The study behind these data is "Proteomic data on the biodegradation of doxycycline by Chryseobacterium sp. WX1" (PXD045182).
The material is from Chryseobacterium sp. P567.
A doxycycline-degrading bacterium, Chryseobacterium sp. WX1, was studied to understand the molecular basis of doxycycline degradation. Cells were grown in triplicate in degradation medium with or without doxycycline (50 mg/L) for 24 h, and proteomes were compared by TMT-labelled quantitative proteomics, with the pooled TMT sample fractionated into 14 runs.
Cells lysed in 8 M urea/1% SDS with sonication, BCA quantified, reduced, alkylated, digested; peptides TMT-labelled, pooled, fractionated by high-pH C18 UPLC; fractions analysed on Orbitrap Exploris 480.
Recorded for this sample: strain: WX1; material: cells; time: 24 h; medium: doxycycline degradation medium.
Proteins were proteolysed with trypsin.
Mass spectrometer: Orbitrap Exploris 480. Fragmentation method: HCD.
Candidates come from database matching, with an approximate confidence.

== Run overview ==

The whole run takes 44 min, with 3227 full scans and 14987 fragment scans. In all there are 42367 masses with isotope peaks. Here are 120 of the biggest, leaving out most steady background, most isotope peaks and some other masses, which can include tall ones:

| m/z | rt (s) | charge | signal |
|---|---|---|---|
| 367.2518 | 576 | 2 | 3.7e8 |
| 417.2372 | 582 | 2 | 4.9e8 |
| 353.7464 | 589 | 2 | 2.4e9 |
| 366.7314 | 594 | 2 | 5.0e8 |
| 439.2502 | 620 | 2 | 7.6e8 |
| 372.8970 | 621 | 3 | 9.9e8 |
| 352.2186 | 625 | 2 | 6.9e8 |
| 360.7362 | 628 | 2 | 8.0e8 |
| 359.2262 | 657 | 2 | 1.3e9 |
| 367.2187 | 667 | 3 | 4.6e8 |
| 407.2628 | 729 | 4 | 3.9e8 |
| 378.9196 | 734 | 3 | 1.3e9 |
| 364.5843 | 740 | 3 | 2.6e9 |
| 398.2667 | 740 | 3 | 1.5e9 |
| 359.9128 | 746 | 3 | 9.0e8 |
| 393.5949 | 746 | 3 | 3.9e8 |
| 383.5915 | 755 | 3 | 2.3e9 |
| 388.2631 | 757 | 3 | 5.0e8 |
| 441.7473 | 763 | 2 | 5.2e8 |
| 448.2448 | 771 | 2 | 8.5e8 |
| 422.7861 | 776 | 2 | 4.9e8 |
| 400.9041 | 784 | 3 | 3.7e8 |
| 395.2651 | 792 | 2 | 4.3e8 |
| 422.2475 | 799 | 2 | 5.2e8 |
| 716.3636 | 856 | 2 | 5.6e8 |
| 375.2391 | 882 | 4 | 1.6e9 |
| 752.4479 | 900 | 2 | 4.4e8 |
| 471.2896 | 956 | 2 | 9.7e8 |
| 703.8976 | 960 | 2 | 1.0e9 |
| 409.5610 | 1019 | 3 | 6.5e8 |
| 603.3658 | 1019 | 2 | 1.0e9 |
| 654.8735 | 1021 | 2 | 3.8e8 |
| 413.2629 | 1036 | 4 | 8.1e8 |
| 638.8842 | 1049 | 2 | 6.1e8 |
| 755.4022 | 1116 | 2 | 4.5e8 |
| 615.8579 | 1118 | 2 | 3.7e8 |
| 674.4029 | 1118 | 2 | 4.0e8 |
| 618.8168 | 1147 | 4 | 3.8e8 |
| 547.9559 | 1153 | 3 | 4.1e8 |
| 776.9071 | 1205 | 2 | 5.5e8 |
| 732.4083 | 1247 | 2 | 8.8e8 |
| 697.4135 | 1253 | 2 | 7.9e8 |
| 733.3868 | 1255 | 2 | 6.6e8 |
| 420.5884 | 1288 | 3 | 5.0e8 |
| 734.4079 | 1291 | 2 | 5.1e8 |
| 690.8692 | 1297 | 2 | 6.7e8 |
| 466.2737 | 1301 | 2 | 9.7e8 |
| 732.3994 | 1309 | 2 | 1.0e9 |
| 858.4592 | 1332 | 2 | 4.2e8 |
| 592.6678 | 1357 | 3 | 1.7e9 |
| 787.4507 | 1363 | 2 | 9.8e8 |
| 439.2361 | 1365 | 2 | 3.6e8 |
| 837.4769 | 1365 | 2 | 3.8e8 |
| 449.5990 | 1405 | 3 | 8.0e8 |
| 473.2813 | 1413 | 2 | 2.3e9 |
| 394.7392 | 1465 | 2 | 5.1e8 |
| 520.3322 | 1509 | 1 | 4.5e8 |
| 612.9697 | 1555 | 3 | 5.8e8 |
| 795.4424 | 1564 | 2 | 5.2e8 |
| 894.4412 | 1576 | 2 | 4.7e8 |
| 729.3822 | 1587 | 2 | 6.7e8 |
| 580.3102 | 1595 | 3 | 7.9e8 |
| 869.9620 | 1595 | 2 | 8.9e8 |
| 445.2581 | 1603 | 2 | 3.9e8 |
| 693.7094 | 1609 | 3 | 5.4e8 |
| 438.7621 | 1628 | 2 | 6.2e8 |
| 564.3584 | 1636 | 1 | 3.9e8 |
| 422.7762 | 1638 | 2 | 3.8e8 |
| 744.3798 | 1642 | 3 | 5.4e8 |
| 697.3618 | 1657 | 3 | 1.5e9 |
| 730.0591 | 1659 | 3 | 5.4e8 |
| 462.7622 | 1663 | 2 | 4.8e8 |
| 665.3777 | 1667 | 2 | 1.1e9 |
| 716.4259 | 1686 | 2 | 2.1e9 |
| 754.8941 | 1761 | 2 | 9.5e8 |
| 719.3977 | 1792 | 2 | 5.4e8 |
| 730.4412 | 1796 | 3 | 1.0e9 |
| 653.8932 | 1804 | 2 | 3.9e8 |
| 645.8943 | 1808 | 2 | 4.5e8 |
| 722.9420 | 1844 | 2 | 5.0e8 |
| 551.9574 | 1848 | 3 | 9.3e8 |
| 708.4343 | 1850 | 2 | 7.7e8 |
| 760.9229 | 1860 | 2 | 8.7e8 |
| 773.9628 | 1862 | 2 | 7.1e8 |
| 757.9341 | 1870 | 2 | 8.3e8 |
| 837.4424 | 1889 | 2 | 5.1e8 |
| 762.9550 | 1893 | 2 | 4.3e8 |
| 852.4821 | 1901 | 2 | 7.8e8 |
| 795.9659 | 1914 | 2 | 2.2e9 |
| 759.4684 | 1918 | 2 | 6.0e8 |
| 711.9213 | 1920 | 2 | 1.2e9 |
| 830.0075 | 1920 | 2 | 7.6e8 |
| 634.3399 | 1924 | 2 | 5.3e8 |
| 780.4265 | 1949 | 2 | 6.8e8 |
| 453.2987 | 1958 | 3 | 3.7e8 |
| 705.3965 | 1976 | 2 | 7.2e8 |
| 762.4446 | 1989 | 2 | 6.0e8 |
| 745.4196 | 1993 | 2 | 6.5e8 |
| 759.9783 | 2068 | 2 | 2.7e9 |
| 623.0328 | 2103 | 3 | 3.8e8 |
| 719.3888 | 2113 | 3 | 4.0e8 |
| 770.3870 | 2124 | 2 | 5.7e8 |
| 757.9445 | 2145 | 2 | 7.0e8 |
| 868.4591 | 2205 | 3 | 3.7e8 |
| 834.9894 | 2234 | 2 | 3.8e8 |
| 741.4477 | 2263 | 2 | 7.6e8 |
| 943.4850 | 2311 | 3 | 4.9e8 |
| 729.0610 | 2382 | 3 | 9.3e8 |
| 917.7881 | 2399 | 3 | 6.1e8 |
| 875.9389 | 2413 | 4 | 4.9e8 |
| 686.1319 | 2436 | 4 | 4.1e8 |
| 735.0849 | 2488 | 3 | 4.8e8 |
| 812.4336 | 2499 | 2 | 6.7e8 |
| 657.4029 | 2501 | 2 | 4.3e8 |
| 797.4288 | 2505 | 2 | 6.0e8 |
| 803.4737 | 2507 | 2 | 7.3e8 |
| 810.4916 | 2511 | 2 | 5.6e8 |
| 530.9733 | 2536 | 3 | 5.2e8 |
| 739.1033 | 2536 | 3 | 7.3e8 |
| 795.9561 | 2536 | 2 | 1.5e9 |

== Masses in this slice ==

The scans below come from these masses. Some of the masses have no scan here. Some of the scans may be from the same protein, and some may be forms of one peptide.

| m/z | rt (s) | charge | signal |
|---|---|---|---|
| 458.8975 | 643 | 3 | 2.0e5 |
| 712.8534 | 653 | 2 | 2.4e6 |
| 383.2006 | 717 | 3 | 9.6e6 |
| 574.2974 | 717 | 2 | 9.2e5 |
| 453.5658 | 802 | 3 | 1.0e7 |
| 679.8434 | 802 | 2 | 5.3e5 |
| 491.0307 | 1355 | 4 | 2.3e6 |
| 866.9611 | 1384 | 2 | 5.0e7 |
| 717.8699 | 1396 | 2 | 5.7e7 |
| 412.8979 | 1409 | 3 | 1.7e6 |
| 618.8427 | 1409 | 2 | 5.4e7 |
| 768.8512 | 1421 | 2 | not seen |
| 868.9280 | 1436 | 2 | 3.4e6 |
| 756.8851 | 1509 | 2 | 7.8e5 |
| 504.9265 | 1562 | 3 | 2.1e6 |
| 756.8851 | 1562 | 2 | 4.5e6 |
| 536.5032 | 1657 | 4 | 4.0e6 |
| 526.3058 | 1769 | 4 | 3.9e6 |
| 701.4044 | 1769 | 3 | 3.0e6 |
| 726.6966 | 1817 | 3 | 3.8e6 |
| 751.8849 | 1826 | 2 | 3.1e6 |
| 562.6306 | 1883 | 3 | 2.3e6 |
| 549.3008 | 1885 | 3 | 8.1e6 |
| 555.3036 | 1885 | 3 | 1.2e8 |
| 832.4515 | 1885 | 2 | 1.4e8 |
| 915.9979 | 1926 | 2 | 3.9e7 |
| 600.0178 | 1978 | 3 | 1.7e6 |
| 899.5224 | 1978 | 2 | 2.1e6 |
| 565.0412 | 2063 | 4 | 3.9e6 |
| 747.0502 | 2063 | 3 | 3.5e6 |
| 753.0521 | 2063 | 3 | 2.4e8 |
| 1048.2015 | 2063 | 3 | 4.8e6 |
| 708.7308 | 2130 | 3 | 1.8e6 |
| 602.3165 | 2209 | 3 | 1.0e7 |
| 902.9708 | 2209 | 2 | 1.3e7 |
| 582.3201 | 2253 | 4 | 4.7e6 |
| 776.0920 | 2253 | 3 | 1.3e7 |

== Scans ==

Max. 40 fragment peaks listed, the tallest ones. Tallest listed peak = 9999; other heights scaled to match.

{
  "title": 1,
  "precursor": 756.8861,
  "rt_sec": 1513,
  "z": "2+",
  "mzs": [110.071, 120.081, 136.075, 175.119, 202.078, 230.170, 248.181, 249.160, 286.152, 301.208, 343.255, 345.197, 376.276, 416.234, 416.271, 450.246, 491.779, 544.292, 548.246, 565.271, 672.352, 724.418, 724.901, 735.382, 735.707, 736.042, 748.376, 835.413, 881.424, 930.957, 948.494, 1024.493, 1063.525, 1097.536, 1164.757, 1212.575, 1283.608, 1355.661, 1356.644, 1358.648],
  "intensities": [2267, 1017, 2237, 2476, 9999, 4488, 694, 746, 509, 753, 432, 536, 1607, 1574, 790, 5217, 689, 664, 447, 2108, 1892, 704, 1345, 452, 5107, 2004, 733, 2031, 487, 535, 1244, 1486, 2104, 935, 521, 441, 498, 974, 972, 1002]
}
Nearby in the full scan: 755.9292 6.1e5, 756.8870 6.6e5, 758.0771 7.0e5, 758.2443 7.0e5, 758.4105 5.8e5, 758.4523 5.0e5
Candidate: (tmt)-ADQQYIN(deam)FQR, probability 99%
Identified fragments: 120.08 [F immonium] | 136.08 [Y immonium] | 175.12 [y1] | 230.17 [tag ion] | 286.15 [y2-17] | 301.21 [b1] | 416.23 [b2] | 450.25 [y3] | 544.29 [b3] | 548.25 [y4-17] | 565.27 [y4] | 672.35 [b4] | 748.38 [p-17^2] | 835.41 [b5] | 948.49 [b6] | 1063.53 [b7] | 1097.54 [y8]

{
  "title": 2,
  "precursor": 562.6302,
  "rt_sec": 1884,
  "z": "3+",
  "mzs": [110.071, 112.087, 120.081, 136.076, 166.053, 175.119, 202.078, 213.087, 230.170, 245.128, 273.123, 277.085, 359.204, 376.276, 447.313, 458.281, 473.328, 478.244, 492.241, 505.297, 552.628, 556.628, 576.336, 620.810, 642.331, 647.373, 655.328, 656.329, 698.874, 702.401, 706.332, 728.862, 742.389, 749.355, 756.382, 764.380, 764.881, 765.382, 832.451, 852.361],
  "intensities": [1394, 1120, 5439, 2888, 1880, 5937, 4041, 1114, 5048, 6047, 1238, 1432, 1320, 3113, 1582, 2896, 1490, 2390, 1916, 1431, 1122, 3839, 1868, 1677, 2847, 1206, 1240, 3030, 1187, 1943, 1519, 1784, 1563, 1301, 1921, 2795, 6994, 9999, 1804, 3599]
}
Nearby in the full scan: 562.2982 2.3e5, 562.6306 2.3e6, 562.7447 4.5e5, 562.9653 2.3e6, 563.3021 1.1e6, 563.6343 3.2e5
Candidate: (tmt)-FQAAQGELSGALSR and a sodium ion in place of a proton (+21.982 Da), position not fixed by the fragments, probability 40%
Identified fragments: 112.09 [R-17 immonium] | 120.08 [F immonium] | 175.12 [y1] | 230.17 [tag ion] | 505.30 [b2] | 556.63 [p-18^3] | 576.34 [b3] | 647.37 [b4] | 655.33 [y13^2] | 832.45 [b6]

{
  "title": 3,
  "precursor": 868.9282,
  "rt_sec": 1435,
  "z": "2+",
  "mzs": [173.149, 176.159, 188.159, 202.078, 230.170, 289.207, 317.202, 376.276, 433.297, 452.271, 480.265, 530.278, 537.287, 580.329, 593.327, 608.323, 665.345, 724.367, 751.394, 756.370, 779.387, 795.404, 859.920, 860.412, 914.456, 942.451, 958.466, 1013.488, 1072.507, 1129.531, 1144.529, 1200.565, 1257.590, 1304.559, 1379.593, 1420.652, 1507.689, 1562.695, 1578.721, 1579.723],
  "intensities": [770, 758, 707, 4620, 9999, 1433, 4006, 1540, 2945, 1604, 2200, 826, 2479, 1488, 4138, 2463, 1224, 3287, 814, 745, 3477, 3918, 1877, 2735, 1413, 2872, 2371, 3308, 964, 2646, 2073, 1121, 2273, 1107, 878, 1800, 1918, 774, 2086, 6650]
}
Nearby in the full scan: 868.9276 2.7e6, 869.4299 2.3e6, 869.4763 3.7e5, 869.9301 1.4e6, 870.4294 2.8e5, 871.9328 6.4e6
Candidate: (tmt)-SYGAGNYAMC(cam)GK(tmt), probability 99%
Identified fragments: 230.17 [tag ion] | 289.21 [a1] | 317.20 [b1] | 376.28 [y1] | 433.30 [y2] | 452.27 [a2] | 480.27 [b2] | 537.29 [b3] | 580.33 [a4] | 593.33 [y3] | 608.32 [b4] | 665.35 [b5] | 724.37 [y4] | 751.39 [a6] | 779.39 [b6] | 795.40 [y5] | 859.92 [p-18^2] | 860.41 [p-17^2] | 914.46 [a7] | 942.45 [b7] | 958.47 [y6] | 1013.49 [b8] | 1072.51 [y7] | 1129.53 [y8] | 1144.53 [b9] | 1200.57 [y9] | 1257.59 [y10] | 1304.56 [b10] | 1420.65 [y11]

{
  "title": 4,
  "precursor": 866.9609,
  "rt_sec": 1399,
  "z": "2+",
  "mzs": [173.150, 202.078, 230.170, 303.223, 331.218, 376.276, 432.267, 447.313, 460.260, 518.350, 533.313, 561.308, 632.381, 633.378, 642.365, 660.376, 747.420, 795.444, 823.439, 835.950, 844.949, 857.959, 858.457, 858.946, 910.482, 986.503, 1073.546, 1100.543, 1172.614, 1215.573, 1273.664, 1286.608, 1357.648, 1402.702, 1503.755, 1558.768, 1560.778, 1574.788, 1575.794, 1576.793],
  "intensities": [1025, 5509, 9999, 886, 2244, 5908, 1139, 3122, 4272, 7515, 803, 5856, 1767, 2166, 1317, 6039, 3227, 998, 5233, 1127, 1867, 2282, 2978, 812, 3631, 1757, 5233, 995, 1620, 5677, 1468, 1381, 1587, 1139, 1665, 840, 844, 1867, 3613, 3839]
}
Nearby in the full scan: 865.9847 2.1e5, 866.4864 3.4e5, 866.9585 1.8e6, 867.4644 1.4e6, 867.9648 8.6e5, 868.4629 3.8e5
Candidate: (tmt)-TETVYYNDAAK(tmt), probability 99%
Identified fragments: 230.17 [tag ion] | 303.22 [a1] | 331.22 [b1] | 376.28 [y1] | 432.27 [a2] | 447.31 [y2] | 460.26 [b2] | 518.35 [y3] | 533.31 [a3] | 561.31 [b3] | 632.38 [a4] | 633.38 [y4] | 642.37 [b4-18] | 660.38 [b4] | 747.42 [y5] | 795.44 [a5] | 823.44 [b5] | 857.96 [p-18^2] | 858.46 [p-18^2 M+1] | 910.48 [y6] | 986.50 [b6] | 1073.55 [y7] | 1100.54 [b7] | 1172.61 [y8] | 1215.57 [b8] | 1273.66 [y9] | 1286.61 [b9] | 1357.65 [b10] | 1402.70 [y10]

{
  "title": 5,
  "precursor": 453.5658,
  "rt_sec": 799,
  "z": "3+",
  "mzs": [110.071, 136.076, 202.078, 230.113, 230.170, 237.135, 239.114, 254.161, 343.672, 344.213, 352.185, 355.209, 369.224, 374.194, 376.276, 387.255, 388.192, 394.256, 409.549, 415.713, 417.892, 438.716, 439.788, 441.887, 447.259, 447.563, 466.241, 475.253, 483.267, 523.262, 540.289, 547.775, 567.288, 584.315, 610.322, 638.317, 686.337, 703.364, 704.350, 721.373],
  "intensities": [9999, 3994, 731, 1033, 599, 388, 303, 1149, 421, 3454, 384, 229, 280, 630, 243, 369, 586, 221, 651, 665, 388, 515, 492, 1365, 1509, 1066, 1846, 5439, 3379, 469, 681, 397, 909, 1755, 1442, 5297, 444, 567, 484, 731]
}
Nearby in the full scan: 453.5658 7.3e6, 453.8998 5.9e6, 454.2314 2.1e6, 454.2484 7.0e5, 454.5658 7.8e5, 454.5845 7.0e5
Candidate: (tmt)-NMYHTPRPN, probability 99%
Identified fragments: 110.07 [H immonium] | 136.08 [Y immonium] | 230.11 [y2] | 230.17 [tag ion] | 239.11 [internal-HT] | 254.16 [internal-PR] | 344.21 [b1] | 352.19 [y6-18^2] | 355.21 [internal-TPR] | 388.19 [b4^2] | 438.72 [b5^2] | 447.26 [a2] | 447.56 [p-18^3] | 466.24 [y4-17] | 475.25 [b2] | 483.27 [y4] | 567.29 [y5-17] | 584.32 [y5] | 610.32 [a3] | 638.32 [b3] | 703.36 [y6-18] | 704.35 [y6-17] | 721.37 [y6]

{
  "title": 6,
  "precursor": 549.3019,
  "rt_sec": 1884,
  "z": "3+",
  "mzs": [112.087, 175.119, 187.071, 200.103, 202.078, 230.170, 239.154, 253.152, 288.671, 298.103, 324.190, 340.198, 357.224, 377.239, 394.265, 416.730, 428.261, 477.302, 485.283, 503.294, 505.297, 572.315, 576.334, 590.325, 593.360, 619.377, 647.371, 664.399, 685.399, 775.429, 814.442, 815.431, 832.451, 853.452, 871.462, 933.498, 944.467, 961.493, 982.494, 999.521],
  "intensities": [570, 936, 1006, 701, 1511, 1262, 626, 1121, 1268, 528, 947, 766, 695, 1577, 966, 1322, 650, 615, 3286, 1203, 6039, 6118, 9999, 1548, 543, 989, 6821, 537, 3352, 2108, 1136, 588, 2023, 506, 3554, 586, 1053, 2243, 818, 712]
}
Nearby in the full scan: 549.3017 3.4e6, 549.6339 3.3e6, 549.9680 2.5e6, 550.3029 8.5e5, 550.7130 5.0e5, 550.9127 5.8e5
Candidate: unknown

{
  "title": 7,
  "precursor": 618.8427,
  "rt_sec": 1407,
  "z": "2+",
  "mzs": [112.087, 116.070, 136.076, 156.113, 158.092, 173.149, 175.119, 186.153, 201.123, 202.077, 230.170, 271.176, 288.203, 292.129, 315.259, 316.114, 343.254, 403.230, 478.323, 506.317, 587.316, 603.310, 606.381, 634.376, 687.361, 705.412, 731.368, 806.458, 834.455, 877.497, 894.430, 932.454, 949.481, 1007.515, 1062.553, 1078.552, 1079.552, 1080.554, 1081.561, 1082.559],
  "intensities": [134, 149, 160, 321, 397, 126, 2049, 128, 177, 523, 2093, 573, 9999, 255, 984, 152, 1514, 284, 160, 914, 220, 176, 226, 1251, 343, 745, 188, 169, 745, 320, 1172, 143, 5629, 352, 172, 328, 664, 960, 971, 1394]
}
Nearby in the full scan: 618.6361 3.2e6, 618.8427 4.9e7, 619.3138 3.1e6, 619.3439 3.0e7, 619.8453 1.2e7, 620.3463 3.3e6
Candidate: (tmt)-IYQAEDIR, probability 99%
Identified fragments: 112.09 [R-17 immonium] | 136.08 [Y immonium] | 158.09 [y1-17] | 175.12 [y1] | 230.17 [tag ion] | 271.18 [y2-17] | 288.20 [y2] | 292.13 [internal-YQ] | 315.26 [a1] | 316.11 [internal-AED] | 343.25 [b1] | 403.23 [y3] | 478.32 [a2] | 506.32 [b2] | 603.31 [y5] | 606.38 [a3] | 634.38 [b3] | 705.41 [b4] | 731.37 [y6] | 806.46 [a5] | 834.46 [b5] | 894.43 [y7] | 932.45 [b6-17] | 949.48 [b6]

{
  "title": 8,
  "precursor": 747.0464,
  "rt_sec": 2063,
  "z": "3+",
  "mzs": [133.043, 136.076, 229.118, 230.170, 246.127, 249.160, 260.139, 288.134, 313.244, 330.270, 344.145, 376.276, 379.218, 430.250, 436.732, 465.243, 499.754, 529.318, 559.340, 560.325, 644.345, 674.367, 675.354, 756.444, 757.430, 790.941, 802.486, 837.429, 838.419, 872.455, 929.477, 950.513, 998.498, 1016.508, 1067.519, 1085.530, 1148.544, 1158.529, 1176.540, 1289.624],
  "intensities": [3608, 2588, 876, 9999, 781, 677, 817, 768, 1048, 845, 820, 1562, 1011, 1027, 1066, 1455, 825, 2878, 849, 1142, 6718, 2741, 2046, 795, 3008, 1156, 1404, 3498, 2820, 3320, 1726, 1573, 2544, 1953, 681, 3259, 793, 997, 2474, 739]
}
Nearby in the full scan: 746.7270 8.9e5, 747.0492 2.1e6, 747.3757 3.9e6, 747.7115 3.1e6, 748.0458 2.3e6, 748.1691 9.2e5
Candidate: (tmt)-EAVDLDGSC(cam)ILYDS(-h2o)NK(tmt), probability 55%; alternatively (tmt)-EAVDLDGSC(cam)ILYD(-h2o)SNK(tmt), probability 35%
The doubt is over which residue is modified.
Identified fragments, assuming the first: 133.04 [C(cam) immonium] | 136.08 [Y immonium] | 229.12 [internal-DL] | 230.17 [tag ion] | 344.15 [internal-DLD] | 376.28 [y1] | 430.25 [b2] | 529.32 [b3] | 559.34 [y3] | 644.35 [b4] | 674.37 [y4] | 757.43 [b5] | 837.43 [y5] | 872.46 [b6] | 929.48 [b7] | 950.51 [y6] | 998.50 [b8-18] | 1016.51 [b8] | 1148.54 [a9] | 1158.53 [b9-18] | 1176.54 [b9] | 1289.62 [b10]

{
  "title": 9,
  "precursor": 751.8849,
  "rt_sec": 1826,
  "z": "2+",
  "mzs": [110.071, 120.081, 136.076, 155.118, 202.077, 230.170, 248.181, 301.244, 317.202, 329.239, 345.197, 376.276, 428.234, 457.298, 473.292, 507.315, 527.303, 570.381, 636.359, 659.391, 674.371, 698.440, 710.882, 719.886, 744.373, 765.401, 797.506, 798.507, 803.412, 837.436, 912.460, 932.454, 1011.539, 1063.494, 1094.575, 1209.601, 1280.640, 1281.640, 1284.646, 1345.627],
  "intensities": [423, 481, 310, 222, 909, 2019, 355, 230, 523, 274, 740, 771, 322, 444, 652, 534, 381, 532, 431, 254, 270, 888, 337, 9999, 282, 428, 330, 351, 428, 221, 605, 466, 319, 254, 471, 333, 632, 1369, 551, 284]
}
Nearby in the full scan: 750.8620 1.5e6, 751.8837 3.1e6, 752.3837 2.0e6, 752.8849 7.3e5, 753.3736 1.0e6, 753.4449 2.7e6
Candidate: (tmt)-DM(ox)VFEEMK(tmt), probability 99%
Identified fragments: 120.08 [F immonium] | 230.17 [tag ion] | 317.20 [a1] | 345.20 [b1] | 376.28 [y1] | 428.23 [b2-64] | 507.32 [y2] | 527.30 [b3-64] | 636.36 [y3] | 674.37 [b4-64] | 719.89 [p-64^2] | 765.40 [y4] | 803.41 [b5-64] | 932.45 [b6-64] | 1011.54 [y6] | 1063.49 [b7-64] | 1094.58 [y7-64]

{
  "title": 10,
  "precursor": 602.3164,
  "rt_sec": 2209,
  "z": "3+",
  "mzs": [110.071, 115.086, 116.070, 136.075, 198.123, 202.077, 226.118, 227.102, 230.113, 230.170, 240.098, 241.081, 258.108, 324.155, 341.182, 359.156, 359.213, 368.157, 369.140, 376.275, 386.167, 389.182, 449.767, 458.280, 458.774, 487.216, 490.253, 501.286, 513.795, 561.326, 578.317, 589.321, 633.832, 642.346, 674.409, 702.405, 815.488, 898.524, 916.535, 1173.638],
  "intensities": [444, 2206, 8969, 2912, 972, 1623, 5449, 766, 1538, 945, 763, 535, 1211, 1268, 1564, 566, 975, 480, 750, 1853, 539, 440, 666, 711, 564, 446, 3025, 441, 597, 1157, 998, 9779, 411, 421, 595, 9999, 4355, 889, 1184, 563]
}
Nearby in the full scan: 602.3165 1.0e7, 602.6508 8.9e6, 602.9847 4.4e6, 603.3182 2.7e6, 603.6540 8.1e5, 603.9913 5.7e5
Candidate: (tmt)-EMVILTQEQYPQP, probability 99%
Identified fragments: 116.07 [y1] | 136.08 [Y immonium] | 226.12 [y2-18] | 227.10 [y2-17] | 230.11 [internal-TQ] | 230.17 [tag ion] | 240.10 [internal-QE-18] | 258.11 [internal-QE] | 324.16 [y3-17] | 341.18 [y3] | 359.16 [internal-TQE] | 359.21 [b1] | 368.16 [internal-QEQ-18] | 386.17 [internal-QEQ] | 389.18 [internal-QYP] | 487.22 [y4-17] | 490.25 [b2] | 561.33 [a3] | 589.32 [b3] | 674.41 [a4] | 702.41 [b4] | 815.49 [b5] | 898.52 [b6-18] | 916.54 [b6] | 1173.64 [b8]

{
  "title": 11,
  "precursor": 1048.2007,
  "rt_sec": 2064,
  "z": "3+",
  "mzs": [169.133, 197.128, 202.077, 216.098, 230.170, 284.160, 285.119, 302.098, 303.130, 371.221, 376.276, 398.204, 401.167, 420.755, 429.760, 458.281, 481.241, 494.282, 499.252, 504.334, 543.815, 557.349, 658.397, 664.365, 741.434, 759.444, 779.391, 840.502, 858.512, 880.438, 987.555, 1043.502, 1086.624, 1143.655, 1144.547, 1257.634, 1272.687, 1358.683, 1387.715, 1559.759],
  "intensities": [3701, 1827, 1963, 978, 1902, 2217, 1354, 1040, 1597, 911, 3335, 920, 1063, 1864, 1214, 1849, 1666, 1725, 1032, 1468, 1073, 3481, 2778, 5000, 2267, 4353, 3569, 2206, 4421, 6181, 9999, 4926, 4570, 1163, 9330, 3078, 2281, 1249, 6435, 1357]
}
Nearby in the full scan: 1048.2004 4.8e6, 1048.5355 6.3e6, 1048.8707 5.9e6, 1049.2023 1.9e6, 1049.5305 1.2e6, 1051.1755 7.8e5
Candidate: (tmt)-EVVTTVEVGEDPVSNTITYTDC(cam)QK(tmt), probability 99%
Identified fragments: 169.13 [internal-PV-28] | 197.13 [internal-PV] | 216.10 [internal-NT] | 230.17 [tag ion] | 284.16 [internal-PVS] | 285.12 [internal-SNT-18] | 302.10 [internal-GED] | 303.13 [internal-SNT] | 376.28 [y1] | 398.20 [internal-PVSN] | 401.17 [internal-VGED] | 458.28 [b2] | 499.25 [internal-PVSNT] | 504.33 [y2] | 557.35 [b3] | 658.40 [b4] | 664.37 [y3] | 741.43 [b5-18] | 759.44 [b5] | 779.39 [y4] | 840.50 [b6-18] | 858.51 [b6] | 880.44 [y5] | 987.56 [b7] | 1043.50 [y6] | 1086.62 [b8] | 1143.66 [b9] | 1144.55 [y7] | 1257.63 [y8] | 1272.69 [b10] | 1358.68 [y9] | 1387.72 [b11] | 1559.76 [y11]

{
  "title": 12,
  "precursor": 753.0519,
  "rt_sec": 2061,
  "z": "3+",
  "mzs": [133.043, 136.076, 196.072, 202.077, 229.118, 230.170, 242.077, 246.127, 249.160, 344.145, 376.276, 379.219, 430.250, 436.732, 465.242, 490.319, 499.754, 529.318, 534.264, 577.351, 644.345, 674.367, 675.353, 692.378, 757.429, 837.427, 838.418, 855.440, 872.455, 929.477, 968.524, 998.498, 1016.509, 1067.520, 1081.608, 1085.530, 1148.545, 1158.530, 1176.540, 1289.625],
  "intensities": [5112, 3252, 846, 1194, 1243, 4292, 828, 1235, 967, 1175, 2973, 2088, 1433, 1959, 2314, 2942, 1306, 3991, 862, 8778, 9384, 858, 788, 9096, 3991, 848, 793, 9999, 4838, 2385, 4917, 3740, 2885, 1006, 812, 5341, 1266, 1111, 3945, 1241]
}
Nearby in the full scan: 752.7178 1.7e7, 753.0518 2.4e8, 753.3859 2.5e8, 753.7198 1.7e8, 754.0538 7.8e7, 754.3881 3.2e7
Candidate: (tmt)-EAVDLDGSC(cam)ILYDSNK(tmt), probability 99%
Identified fragments: 133.04 [C(cam) immonium] | 136.08 [Y immonium] | 229.12 [internal-DL] | 230.17 [tag ion] | 344.15 [internal-DLD] | 376.28 [y1] | 430.25 [b2] | 490.32 [y2] | 529.32 [b3] | 577.35 [y3] | 644.35 [b4] | 674.37 [y4-18] | 675.35 [y4-17] | 692.38 [y4] | 757.43 [b5] | 837.43 [y5-18] | 838.42 [y5-17] | 855.44 [y5] | 872.46 [b6] | 929.48 [b7] | 968.52 [y6] | 998.50 [b8-18] | 1016.51 [b8] | 1081.61 [y7] | 1148.55 [a9] | 1158.53 [b9-18] | 1176.54 [b9] | 1289.63 [b10]

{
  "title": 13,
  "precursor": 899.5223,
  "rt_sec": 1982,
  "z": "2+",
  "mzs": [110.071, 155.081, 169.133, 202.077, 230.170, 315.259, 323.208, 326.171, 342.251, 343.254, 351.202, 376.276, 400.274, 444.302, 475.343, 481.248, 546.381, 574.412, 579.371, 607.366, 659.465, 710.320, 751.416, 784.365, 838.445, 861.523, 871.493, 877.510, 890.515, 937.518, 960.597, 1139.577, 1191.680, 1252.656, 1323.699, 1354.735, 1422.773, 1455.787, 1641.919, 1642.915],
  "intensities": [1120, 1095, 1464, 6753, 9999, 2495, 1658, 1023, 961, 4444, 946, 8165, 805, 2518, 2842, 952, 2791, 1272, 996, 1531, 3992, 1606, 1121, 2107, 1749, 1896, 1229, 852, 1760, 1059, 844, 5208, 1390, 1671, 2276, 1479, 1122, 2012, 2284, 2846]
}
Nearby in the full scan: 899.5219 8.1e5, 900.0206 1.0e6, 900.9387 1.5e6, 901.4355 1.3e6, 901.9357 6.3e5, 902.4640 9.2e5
Candidate: (tmt)-LTYGSSVSDIAVK(tmt), probability 99%
Identified fragments: 230.17 [tag ion] | 315.26 [a1] | 343.25 [b1] | 376.28 [y1] | 444.30 [b2] | 475.34 [y2] | 546.38 [y3] | 579.37 [a3] | 607.37 [b3] | 659.47 [y4] | 751.42 [b5] | 838.45 [b6] | 861.52 [y6] | 890.52 [p-18^2] | 937.52 [b7] | 960.60 [y7] | 1139.58 [b9] | 1191.68 [y10] | 1252.66 [b10] | 1323.70 [b11] | 1354.74 [y11] | 1422.77 [b12] | 1455.79 [y12]

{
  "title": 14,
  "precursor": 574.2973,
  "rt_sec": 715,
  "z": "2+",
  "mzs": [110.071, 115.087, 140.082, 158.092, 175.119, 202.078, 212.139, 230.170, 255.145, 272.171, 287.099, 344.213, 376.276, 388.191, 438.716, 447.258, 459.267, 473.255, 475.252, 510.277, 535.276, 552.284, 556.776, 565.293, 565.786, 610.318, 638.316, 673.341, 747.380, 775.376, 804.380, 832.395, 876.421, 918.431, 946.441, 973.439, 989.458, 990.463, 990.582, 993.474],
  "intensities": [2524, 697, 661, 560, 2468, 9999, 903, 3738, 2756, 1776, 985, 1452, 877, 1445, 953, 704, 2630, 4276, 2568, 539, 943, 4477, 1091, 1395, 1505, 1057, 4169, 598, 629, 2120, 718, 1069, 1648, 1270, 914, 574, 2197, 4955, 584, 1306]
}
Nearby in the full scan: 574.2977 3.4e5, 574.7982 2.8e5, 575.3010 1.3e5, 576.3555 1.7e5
Against scan 5, this peptide measures about 211.10 Da lighter. The peaks in common include that scan's b1, b2, b3, b4^2 and b5^2. Moved by the same mass: that scan's y4 to 272.17 (y2 here), y6 to 510.28 (y4 here).
Candidate: (tmt)-NMYHTPR, probability 99%
Identified fragments: 110.07 [H immonium] | 158.09 [y1-17] | 175.12 [y1] | 230.17 [tag ion] | 255.15 [y2-17] | 272.17 [y2] | 344.21 [b1] | 388.19 [b4^2] | 438.72 [b5^2] | 447.26 [a2] | 475.25 [b2] | 510.28 [y4] | 565.29 [p-18^2] | 565.79 [p-17^2] | 610.32 [a3] | 638.32 [b3] | 673.34 [y5] | 747.38 [a4] | 775.38 [b4] | 804.38 [y6] | 876.42 [b5]

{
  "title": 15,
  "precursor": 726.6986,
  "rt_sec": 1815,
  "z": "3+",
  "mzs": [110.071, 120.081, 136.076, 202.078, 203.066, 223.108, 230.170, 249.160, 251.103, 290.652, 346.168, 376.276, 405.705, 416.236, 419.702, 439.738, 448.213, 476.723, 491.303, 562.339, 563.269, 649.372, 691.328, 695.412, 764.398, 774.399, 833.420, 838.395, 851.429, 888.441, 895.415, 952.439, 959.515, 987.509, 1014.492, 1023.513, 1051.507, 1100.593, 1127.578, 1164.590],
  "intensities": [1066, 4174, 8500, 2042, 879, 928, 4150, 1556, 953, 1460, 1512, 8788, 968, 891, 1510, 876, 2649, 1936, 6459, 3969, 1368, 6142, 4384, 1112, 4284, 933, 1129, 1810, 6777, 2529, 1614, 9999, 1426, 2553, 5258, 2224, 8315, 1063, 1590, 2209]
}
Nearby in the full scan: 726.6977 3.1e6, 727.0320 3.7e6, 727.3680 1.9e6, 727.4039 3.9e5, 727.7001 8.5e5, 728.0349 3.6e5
Candidate: (tmt)-GEM(ox)QFGGVIYSDSADK(tmt), probability 99%
Identified fragments: 120.08 [F immonium] | 136.08 [Y immonium] | 203.07 [internal-SD] | 223.11 [internal-YS-28] | 230.17 [tag ion] | 251.10 [internal-YS] | 376.28 [y1] | 416.24 [b2] | 491.30 [y2] | 562.34 [y3] | 563.27 [b3] | 649.37 [y4] | 691.33 [b4] | 764.40 [y5] | 774.40 [b5-64] | 833.42 [y6-18] | 838.40 [b5] | 851.43 [y6] | 888.44 [b7-64] | 895.42 [b6] | 952.44 [b7] | 987.51 [b8-64] | 1014.49 [y7] | 1023.51 [a8] | 1051.51 [b8] | 1100.59 [b9-64] | 1127.58 [y8] | 1164.59 [b9]

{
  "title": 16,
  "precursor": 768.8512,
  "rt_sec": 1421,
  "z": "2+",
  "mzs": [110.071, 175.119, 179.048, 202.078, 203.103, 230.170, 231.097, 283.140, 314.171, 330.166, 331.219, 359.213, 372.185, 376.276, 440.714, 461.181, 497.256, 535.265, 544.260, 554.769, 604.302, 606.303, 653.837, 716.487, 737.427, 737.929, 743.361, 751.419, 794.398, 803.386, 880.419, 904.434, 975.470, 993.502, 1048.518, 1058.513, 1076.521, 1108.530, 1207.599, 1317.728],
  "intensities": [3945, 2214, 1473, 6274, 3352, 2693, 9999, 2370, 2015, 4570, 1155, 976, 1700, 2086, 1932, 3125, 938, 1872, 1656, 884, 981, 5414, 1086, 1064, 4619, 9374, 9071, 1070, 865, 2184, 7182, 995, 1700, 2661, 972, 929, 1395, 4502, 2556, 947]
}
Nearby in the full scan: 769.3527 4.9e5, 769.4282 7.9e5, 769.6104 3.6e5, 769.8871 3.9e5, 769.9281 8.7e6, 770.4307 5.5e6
Candidate: (tmt)-TNWGDTATPGQC(cam), probability 90%
Identified fragments: 179.05 [y1] | 230.17 [tag ion] | 331.22 [b1] | 461.18 [y4] | 803.39 [b5] | 904.43 [b6] | 975.47 [b7] | 1058.51 [b8-18] | 1076.52 [b8]

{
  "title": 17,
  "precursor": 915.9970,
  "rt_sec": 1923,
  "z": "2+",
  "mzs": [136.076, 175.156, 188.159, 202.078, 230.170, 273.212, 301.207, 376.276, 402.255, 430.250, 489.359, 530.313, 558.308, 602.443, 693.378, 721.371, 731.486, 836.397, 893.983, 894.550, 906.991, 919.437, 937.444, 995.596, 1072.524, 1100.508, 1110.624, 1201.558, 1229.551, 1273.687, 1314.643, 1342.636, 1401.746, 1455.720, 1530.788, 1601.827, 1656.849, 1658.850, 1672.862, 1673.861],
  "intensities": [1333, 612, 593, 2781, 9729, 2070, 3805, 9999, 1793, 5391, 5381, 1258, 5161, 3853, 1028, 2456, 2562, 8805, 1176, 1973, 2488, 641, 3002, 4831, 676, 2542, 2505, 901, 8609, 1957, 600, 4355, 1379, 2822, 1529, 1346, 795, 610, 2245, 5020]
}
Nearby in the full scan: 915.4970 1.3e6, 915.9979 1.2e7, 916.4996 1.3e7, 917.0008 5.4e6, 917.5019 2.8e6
Candidate: (tmt)-AEQYDTYEIIK(tmt), probability 99%
Identified fragments: 136.08 [Y immonium] | 230.17 [tag ion] | 273.21 [a1] | 301.21 [b1] | 376.28 [y1] | 402.26 [a2] | 430.25 [b2] | 489.36 [y2] | 530.31 [a3] | 558.31 [b3] | 602.44 [y3] | 693.38 [a4] | 721.37 [b4] | 731.49 [y4] | 836.40 [b5] | 894.55 [y5] | 906.99 [p-18^2] | 919.44 [b6-18] | 937.44 [b6] | 995.60 [y6] | 1100.51 [b7] | 1110.62 [y7] | 1201.56 [a8] | 1229.55 [b8] | 1273.69 [y8] | 1314.64 [a9] | 1342.64 [b9] | 1401.75 [y9] | 1455.72 [b10] | 1530.79 [y10]

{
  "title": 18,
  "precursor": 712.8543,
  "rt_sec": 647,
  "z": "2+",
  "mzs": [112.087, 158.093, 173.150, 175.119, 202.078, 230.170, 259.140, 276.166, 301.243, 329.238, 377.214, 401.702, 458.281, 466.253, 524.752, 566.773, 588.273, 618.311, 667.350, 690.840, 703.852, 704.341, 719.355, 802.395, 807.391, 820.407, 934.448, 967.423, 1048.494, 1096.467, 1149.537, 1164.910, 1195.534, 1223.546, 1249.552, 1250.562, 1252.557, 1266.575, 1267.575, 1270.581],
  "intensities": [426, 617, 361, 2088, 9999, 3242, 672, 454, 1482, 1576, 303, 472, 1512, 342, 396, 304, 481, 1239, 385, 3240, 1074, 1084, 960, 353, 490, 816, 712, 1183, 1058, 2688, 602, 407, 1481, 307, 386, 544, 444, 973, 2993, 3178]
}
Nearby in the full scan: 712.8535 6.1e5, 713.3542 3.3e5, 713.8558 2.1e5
Candidate: (tmt)-VEC(cam)TTNNTTR, probability 99%
Identified fragments: 112.09 [R-17 immonium] | 158.09 [y1-17] | 175.12 [y1] | 230.17 [tag ion] | 259.14 [y2-17] | 276.17 [y2] | 301.24 [a1] | 329.24 [b1] | 377.21 [y3] | 458.28 [b2] | 588.27 [y5-17] | 618.31 [b3] | 703.85 [p-18^2] | 704.34 [p-17^2] | 719.36 [b4] | 802.40 [b5-18] | 807.39 [y7] | 820.41 [b5] | 934.45 [b6] | 967.42 [y8] | 1048.49 [b7] | 1096.47 [y9] | 1149.54 [b8]

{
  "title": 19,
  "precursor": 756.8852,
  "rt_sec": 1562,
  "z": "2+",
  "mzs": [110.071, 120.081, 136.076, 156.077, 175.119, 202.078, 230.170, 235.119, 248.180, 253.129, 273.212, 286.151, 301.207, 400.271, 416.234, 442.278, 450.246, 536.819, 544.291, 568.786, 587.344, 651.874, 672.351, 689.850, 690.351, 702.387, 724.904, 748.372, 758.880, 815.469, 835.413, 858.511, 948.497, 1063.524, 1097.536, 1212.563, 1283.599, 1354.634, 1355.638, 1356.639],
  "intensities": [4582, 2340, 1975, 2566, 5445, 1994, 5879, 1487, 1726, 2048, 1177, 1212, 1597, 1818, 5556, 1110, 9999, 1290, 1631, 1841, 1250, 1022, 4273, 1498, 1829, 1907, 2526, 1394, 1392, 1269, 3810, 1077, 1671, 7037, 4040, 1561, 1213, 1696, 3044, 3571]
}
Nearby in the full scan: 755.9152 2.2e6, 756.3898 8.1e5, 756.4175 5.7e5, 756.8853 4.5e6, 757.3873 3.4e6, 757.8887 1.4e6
Same precursor as scan 1. Recurring here: scan 1's b3, b4, b5, b6, b7, y1, y3 and y8.
Candidate: (tmt)-ADQQYIN(deam)FQR, probability 99%
Identified fragments: 120.08 [F immonium] | 136.08 [Y immonium] | 175.12 [y1] | 230.17 [tag ion] | 273.21 [a1] | 286.15 [y2-17] | 301.21 [b1] | 416.23 [b2] | 450.25 [y3] | 544.29 [b3] | 672.35 [b4] | 748.37 [p-17^2] | 835.41 [b5] | 948.50 [b6] | 1063.52 [b7] | 1097.54 [y8] | 1212.56 [y9]

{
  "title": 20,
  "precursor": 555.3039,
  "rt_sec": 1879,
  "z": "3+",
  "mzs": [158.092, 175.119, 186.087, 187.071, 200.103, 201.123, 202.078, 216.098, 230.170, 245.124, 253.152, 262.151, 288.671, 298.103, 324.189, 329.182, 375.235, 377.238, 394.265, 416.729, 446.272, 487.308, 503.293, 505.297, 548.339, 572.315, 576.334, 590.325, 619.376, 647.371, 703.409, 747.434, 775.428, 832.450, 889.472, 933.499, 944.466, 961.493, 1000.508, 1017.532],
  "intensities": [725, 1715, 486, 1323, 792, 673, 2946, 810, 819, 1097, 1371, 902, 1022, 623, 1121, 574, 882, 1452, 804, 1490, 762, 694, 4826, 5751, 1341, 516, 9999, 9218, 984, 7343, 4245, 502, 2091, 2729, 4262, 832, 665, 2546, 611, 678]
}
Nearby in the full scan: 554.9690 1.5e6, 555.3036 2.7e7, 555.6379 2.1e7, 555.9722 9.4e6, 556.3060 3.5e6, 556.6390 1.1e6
Candidate: (tmt)-FQAAQGELSGALSR, probability 99%
Identified fragments: 158.09 [y1-17] | 175.12 [y1] | 186.09 [internal-QG] | 187.07 [internal-GE] | 200.10 [internal-QA] | 201.12 [internal-LS] | 216.10 [internal-SGA] | 230.17 [tag ion] | 245.12 [y2-17] | 262.15 [y2] | 329.18 [internal-LSGA] | 375.24 [y3] | 377.24 [b1] | 416.73 [y8^2] | 446.27 [y4] | 503.29 [y5] | 505.30 [b2] | 548.34 [a3] | 572.32 [y6-18] | 576.33 [b3] | 590.33 [y6] | 619.38 [a4] | 647.37 [b4] | 703.41 [y7] | 747.43 [a5] | 775.43 [b5] | 832.45 [b6] | 889.47 [y9] | 933.50 [a7] | 944.47 [b7-17] | 961.49 [b7] | 1000.51 [y10-17] | 1017.53 [y10]

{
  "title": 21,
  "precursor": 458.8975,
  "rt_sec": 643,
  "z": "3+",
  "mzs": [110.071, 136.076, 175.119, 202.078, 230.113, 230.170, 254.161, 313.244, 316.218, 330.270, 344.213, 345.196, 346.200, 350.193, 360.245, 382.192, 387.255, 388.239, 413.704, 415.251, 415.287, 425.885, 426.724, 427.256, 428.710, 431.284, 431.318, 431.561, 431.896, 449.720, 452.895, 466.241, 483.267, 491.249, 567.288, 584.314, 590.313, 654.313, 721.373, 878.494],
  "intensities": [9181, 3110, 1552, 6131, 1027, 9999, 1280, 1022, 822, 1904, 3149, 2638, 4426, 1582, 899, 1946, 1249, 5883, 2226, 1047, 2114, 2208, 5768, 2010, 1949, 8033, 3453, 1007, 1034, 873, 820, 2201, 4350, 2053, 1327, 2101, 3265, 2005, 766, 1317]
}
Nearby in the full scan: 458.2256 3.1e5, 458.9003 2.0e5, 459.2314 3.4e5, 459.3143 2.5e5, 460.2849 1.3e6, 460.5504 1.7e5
Against scan 5, this peptide measures about 16.00 Da heavier. Shared peaks include that scan's b1, y2, y4, y5 and y6. Shifted by that mass: scan 5's b2 to 491.25, b3 to 654.31.
Candidate: (tmt)-NM(ox)YHTPRPN, probability 99%
Identified fragments: 110.07 [H immonium] | 136.08 [Y immonium] | 230.11 [y2] | 230.17 [tag ion] | 316.22 [a1] | 344.21 [b1] | 452.90 [p-18^3] | 466.24 [y4-17] | 483.27 [y4] | 491.25 [b2] | 567.29 [y5-17] | 584.31 [y5] | 590.31 [b3-64] | 654.31 [b3] | 721.37 [y6]

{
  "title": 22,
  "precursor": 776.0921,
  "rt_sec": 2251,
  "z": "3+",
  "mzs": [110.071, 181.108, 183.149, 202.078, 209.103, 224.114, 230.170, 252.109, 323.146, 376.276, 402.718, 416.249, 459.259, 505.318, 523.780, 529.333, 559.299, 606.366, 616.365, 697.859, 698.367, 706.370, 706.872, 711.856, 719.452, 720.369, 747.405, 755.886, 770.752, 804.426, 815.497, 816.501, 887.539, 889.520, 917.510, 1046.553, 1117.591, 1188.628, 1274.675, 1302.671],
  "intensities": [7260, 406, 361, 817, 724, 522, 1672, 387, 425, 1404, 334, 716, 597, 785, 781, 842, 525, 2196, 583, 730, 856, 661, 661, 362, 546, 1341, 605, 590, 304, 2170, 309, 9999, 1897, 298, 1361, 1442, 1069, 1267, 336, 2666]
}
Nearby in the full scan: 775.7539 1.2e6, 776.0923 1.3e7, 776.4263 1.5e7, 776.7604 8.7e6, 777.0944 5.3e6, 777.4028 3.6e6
Candidate: (tmt)-WISMGIEAANHAPITEK(tmt), probability 99%
Identified fragments: 110.07 [H immonium] | 181.11 [internal-HA-28] | 209.10 [internal-HA] | 224.11 [internal-NH-28] | 230.17 [tag ion] | 252.11 [internal-NH] | 323.15 [internal-ANH] | 376.28 [y1] | 416.25 [b1] | 505.32 [y2] | 529.33 [b2] | 606.37 [y3] | 616.37 [b3] | 711.86 [b11-17^2] | 719.45 [y4] | 720.37 [b11^2] | 747.41 [b4] | 755.89 [b12^2] | 804.43 [b5] | 816.50 [y5] | 887.54 [y6] | 889.52 [a6] | 917.51 [b6] | 1046.55 [b7] | 1117.59 [b8] | 1188.63 [b9] | 1274.68 [a10] | 1302.67 [b10]

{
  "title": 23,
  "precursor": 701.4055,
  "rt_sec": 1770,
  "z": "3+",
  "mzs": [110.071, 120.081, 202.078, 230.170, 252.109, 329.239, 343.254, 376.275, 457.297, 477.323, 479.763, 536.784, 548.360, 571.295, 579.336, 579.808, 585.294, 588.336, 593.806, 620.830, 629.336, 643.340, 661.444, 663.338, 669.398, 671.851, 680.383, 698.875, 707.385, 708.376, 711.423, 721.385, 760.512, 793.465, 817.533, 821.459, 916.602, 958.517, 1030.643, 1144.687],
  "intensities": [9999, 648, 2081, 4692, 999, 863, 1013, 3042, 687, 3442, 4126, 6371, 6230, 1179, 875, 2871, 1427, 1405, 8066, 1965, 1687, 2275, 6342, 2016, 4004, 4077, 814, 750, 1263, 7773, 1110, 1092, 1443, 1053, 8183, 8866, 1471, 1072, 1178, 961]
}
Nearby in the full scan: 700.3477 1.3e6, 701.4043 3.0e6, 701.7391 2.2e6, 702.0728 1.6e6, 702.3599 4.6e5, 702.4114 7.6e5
Candidate: (tmt)-VSYEIHNNVGVIATK(tmt), probability 99%
Identified fragments: 110.07 [H immonium] | 230.17 [tag ion] | 252.11 [internal-HN] | 329.24 [b1] | 376.28 [y1] | 477.32 [y2] | 479.76 [b6^2] | 536.78 [b7^2] | 548.36 [y3] | 579.34 [b3] | 585.29 [b8-17^2] | 593.81 [b8^2] | 643.34 [b9^2] | 661.44 [y4] | 663.34 [b10-17^2] | 671.85 [b10^2] | 680.38 [a4] | 708.38 [b4] | 721.39 [b11^2] | 760.51 [y5] | 793.47 [a5] | 817.53 [y6] | 821.46 [b5] | 916.60 [y7] | 958.52 [b6] | 1030.64 [y8] | 1144.69 [y9]

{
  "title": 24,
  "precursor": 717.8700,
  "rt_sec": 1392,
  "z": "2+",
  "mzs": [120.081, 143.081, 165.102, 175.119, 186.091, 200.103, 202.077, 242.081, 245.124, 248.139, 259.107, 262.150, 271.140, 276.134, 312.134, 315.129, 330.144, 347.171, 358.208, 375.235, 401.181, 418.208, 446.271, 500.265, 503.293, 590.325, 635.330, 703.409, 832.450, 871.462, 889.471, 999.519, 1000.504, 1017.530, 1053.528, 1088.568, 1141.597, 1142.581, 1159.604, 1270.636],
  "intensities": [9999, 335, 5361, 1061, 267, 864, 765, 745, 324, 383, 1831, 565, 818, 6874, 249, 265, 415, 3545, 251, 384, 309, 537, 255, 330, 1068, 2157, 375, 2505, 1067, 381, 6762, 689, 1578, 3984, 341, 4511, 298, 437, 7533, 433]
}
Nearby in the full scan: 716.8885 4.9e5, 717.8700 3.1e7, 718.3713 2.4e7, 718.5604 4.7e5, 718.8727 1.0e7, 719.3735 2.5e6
Against scan 20, the neutral mass is about 229.16 Da lighter. The peaks in common include that scan's y2, y3, y4, y5, y6, y7, y9 and y10. Moved by the same mass: that scan's b2 to 276.13, b3 to 347.17, b4 to 418.21.
Candidate: FQAAQGELSGALSR, probability 99%
Identified fragments: 120.08 [F immonium] | 143.08 [internal-AA] | 175.12 [y1] | 200.10 [internal-QA] | 245.12 [y2-17] | 248.14 [a2] | 259.11 [b2-17] | 262.15 [y2] | 271.14 [internal-QAA] | 276.13 [b2] | 315.13 [internal-QGE] | 330.14 [b3-17] | 347.17 [b3] | 358.21 [y3-17] | 375.24 [y3] | 401.18 [b4-17] | 418.21 [b4] | 446.27 [y4] | 500.27 [y10-18^2] | 503.29 [y5] | 590.33 [y6] | 635.33 [y13-18^2] | 703.41 [y7] | 832.45 [y8] | 871.46 [y9-18] | 889.47 [y9] | 999.52 [y10-18] | 1000.50 [y10-17] | 1017.53 [y10] | 1088.57 [y11] | 1141.60 [y12-18] | 1142.58 [y12-17] | 1159.60 [y12] | 1270.64 [y13-17]

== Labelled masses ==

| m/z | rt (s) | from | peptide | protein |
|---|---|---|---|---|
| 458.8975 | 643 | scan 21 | (tmt)-NM(ox)YHTPRPN | ATPase (A0A411DST1) |
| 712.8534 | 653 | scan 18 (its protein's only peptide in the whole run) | (tmt)-VEC(cam)TTNNTTR | Probable transcriptional regulatory protein EU348_11985 (A0A411DNE0) (rests on one peptide) |
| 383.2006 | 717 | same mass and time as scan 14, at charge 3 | (tmt)-NMYHTPR | ATPase (A0A411DST1) |
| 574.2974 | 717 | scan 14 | (tmt)-NMYHTPR | ATPase (A0A411DST1) |
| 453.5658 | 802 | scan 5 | (tmt)-NMYHTPRPN | ATPase (A0A411DST1) |
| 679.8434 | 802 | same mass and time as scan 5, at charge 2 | (tmt)-NMYHTPRPN | ATPase (A0A411DST1) |
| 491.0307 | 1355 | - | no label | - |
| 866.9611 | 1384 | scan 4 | (tmt)-TETVYYNDAAK(tmt) | LemA family protein (A0A411DPE2) |
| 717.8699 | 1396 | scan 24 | FQAAQGELSGALSR | LemA family protein (A0A411DPE2) |
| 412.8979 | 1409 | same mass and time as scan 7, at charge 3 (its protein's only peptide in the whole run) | (tmt)-IYQAEDIR | MoxR family ATPase (A0A1Z3W3W2) (rests on one peptide) |
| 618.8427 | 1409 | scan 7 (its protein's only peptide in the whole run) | (tmt)-IYQAEDIR | MoxR family ATPase (A0A1Z3W3W2) (rests on one peptide) |
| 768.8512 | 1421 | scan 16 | (tmt)-TNWGDTATPGQC(cam) | Lipocalin-like domain-containing protein (A0A411DHZ4) |
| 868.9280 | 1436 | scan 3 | (tmt)-SYGAGNYAMC(cam)GK(tmt) | Acyl-CoA carboxylase subunit beta (A0A411DPF5) |
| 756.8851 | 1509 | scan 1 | (tmt)-ADQQYIN(deam)FQR | LemA family protein (A0A411DPE2) |
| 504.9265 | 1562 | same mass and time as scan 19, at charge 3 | (tmt)-ADQQYIN(deam)FQR | LemA family protein (A0A411DPE2) |
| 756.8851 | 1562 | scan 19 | (tmt)-ADQQYIN(deam)FQR | LemA family protein (A0A411DPE2) |
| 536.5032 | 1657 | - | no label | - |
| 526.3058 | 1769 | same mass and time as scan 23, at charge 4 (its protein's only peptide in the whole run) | (tmt)-VSYEIHNNVGVIATK(tmt) | murI (rests on one peptide) |
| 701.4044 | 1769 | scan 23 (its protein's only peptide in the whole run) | (tmt)-VSYEIHNNVGVIATK(tmt) | murI (rests on one peptide) |
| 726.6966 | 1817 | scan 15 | (tmt)-GEM(ox)QFGGVIYSDSADK(tmt) | Acyl-CoA carboxylase subunit beta (A0A411DPF5) |
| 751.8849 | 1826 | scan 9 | (tmt)-DM(ox)VFEEMK(tmt) | ATPase (A0A411DST1) |
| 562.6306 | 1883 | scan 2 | (tmt)-FQAAQGELSGALSR + a sodium ion in place of a proton (+21.982 Da) (site open) (only a guess) | LemA family protein (A0A411DPE2), if the peptide is right |
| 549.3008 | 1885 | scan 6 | no label | - |
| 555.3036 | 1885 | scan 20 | (tmt)-FQAAQGELSGALSR | LemA family protein (A0A411DPE2) |
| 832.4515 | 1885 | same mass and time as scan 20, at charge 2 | (tmt)-FQAAQGELSGALSR | LemA family protein (A0A411DPE2) |
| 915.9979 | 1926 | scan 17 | (tmt)-AEQYDTYEIIK(tmt) | Acyl-CoA carboxylase subunit beta (A0A411DPF5) |
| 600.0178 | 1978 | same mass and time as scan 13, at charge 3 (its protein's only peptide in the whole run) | (tmt)-LTYGSSVSDIAVK(tmt) | Vgr family protein (A0AAD0YX13) (rests on one peptide) |
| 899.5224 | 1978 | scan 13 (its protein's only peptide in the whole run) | (tmt)-LTYGSSVSDIAVK(tmt) | Vgr family protein (A0AAD0YX13) (rests on one peptide) |
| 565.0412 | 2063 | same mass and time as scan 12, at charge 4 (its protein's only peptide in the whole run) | (tmt)-EAVDLDGSC(cam)ILYDSNK(tmt) | TerD family protein (A0A411DPV6) (rests on one peptide) |
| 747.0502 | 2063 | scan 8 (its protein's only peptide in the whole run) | (tmt)-EAVDLDGSC(cam)ILYDS(-h2o)NK(tmt) (site uncertain) | TerD family protein (A0A411DPV6) (rests on one peptide) |
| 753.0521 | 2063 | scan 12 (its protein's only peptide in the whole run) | (tmt)-EAVDLDGSC(cam)ILYDSNK(tmt) | TerD family protein (A0A411DPV6) (rests on one peptide) |
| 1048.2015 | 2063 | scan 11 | (tmt)-EVVTTVEVGEDPVSNTITYTDC(cam)QK(tmt) | Lipocalin-like domain-containing protein (A0A411DHZ4) |
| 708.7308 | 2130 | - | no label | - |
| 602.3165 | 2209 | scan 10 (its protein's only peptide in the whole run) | (tmt)-EMVILTQEQYPQP | DUF3127 domain-containing protein (A0AAD0YTX8) (rests on one peptide) |
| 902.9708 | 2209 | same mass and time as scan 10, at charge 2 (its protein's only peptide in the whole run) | (tmt)-EMVILTQEQYPQP | DUF3127 domain-containing protein (A0AAD0YTX8) (rests on one peptide) |
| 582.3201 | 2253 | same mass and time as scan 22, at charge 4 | (tmt)-WISMGIEAANHAPITEK(tmt) | a variant or close relative of Acyl-CoA carboxylase subunit beta (A0A411DPF5) |
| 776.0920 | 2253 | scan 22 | (tmt)-WISMGIEAANHAPITEK(tmt) | a variant or close relative of Acyl-CoA carboxylase subunit beta (A0A411DPF5) |

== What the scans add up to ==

- Scans 1, 4, 19, 20 and 24: 3 peptides of LemA family protein (EU348_13980, A0A411DPE2, Chryseobacterium indologenes). These scans cover residues 105-118, 131-140 and 151-161 of its 201 residues. Scan 2 may belong here too.
- Scans 3, 15, 17 and 22: 4 peptides of Acyl-CoA carboxylase subunit beta (EU348_13850, A0A411DPF5, Chryseobacterium indologenes) or of its close relatives.
- Scans 5, 9, 14 and 21: 3 peptides of ATPase (EU348_20270, A0A411DST1, Chryseobacterium indologenes). These scans cover residues 184-192 and 213-220 of its 283 residues.
- Scans 11 and 16: 2 peptides of Lipocalin-like domain-containing protein (EU348_01905, A0A411DHZ4, Chryseobacterium indologenes). These scans cover residues 41-64 and 79-90 of its 158 residues.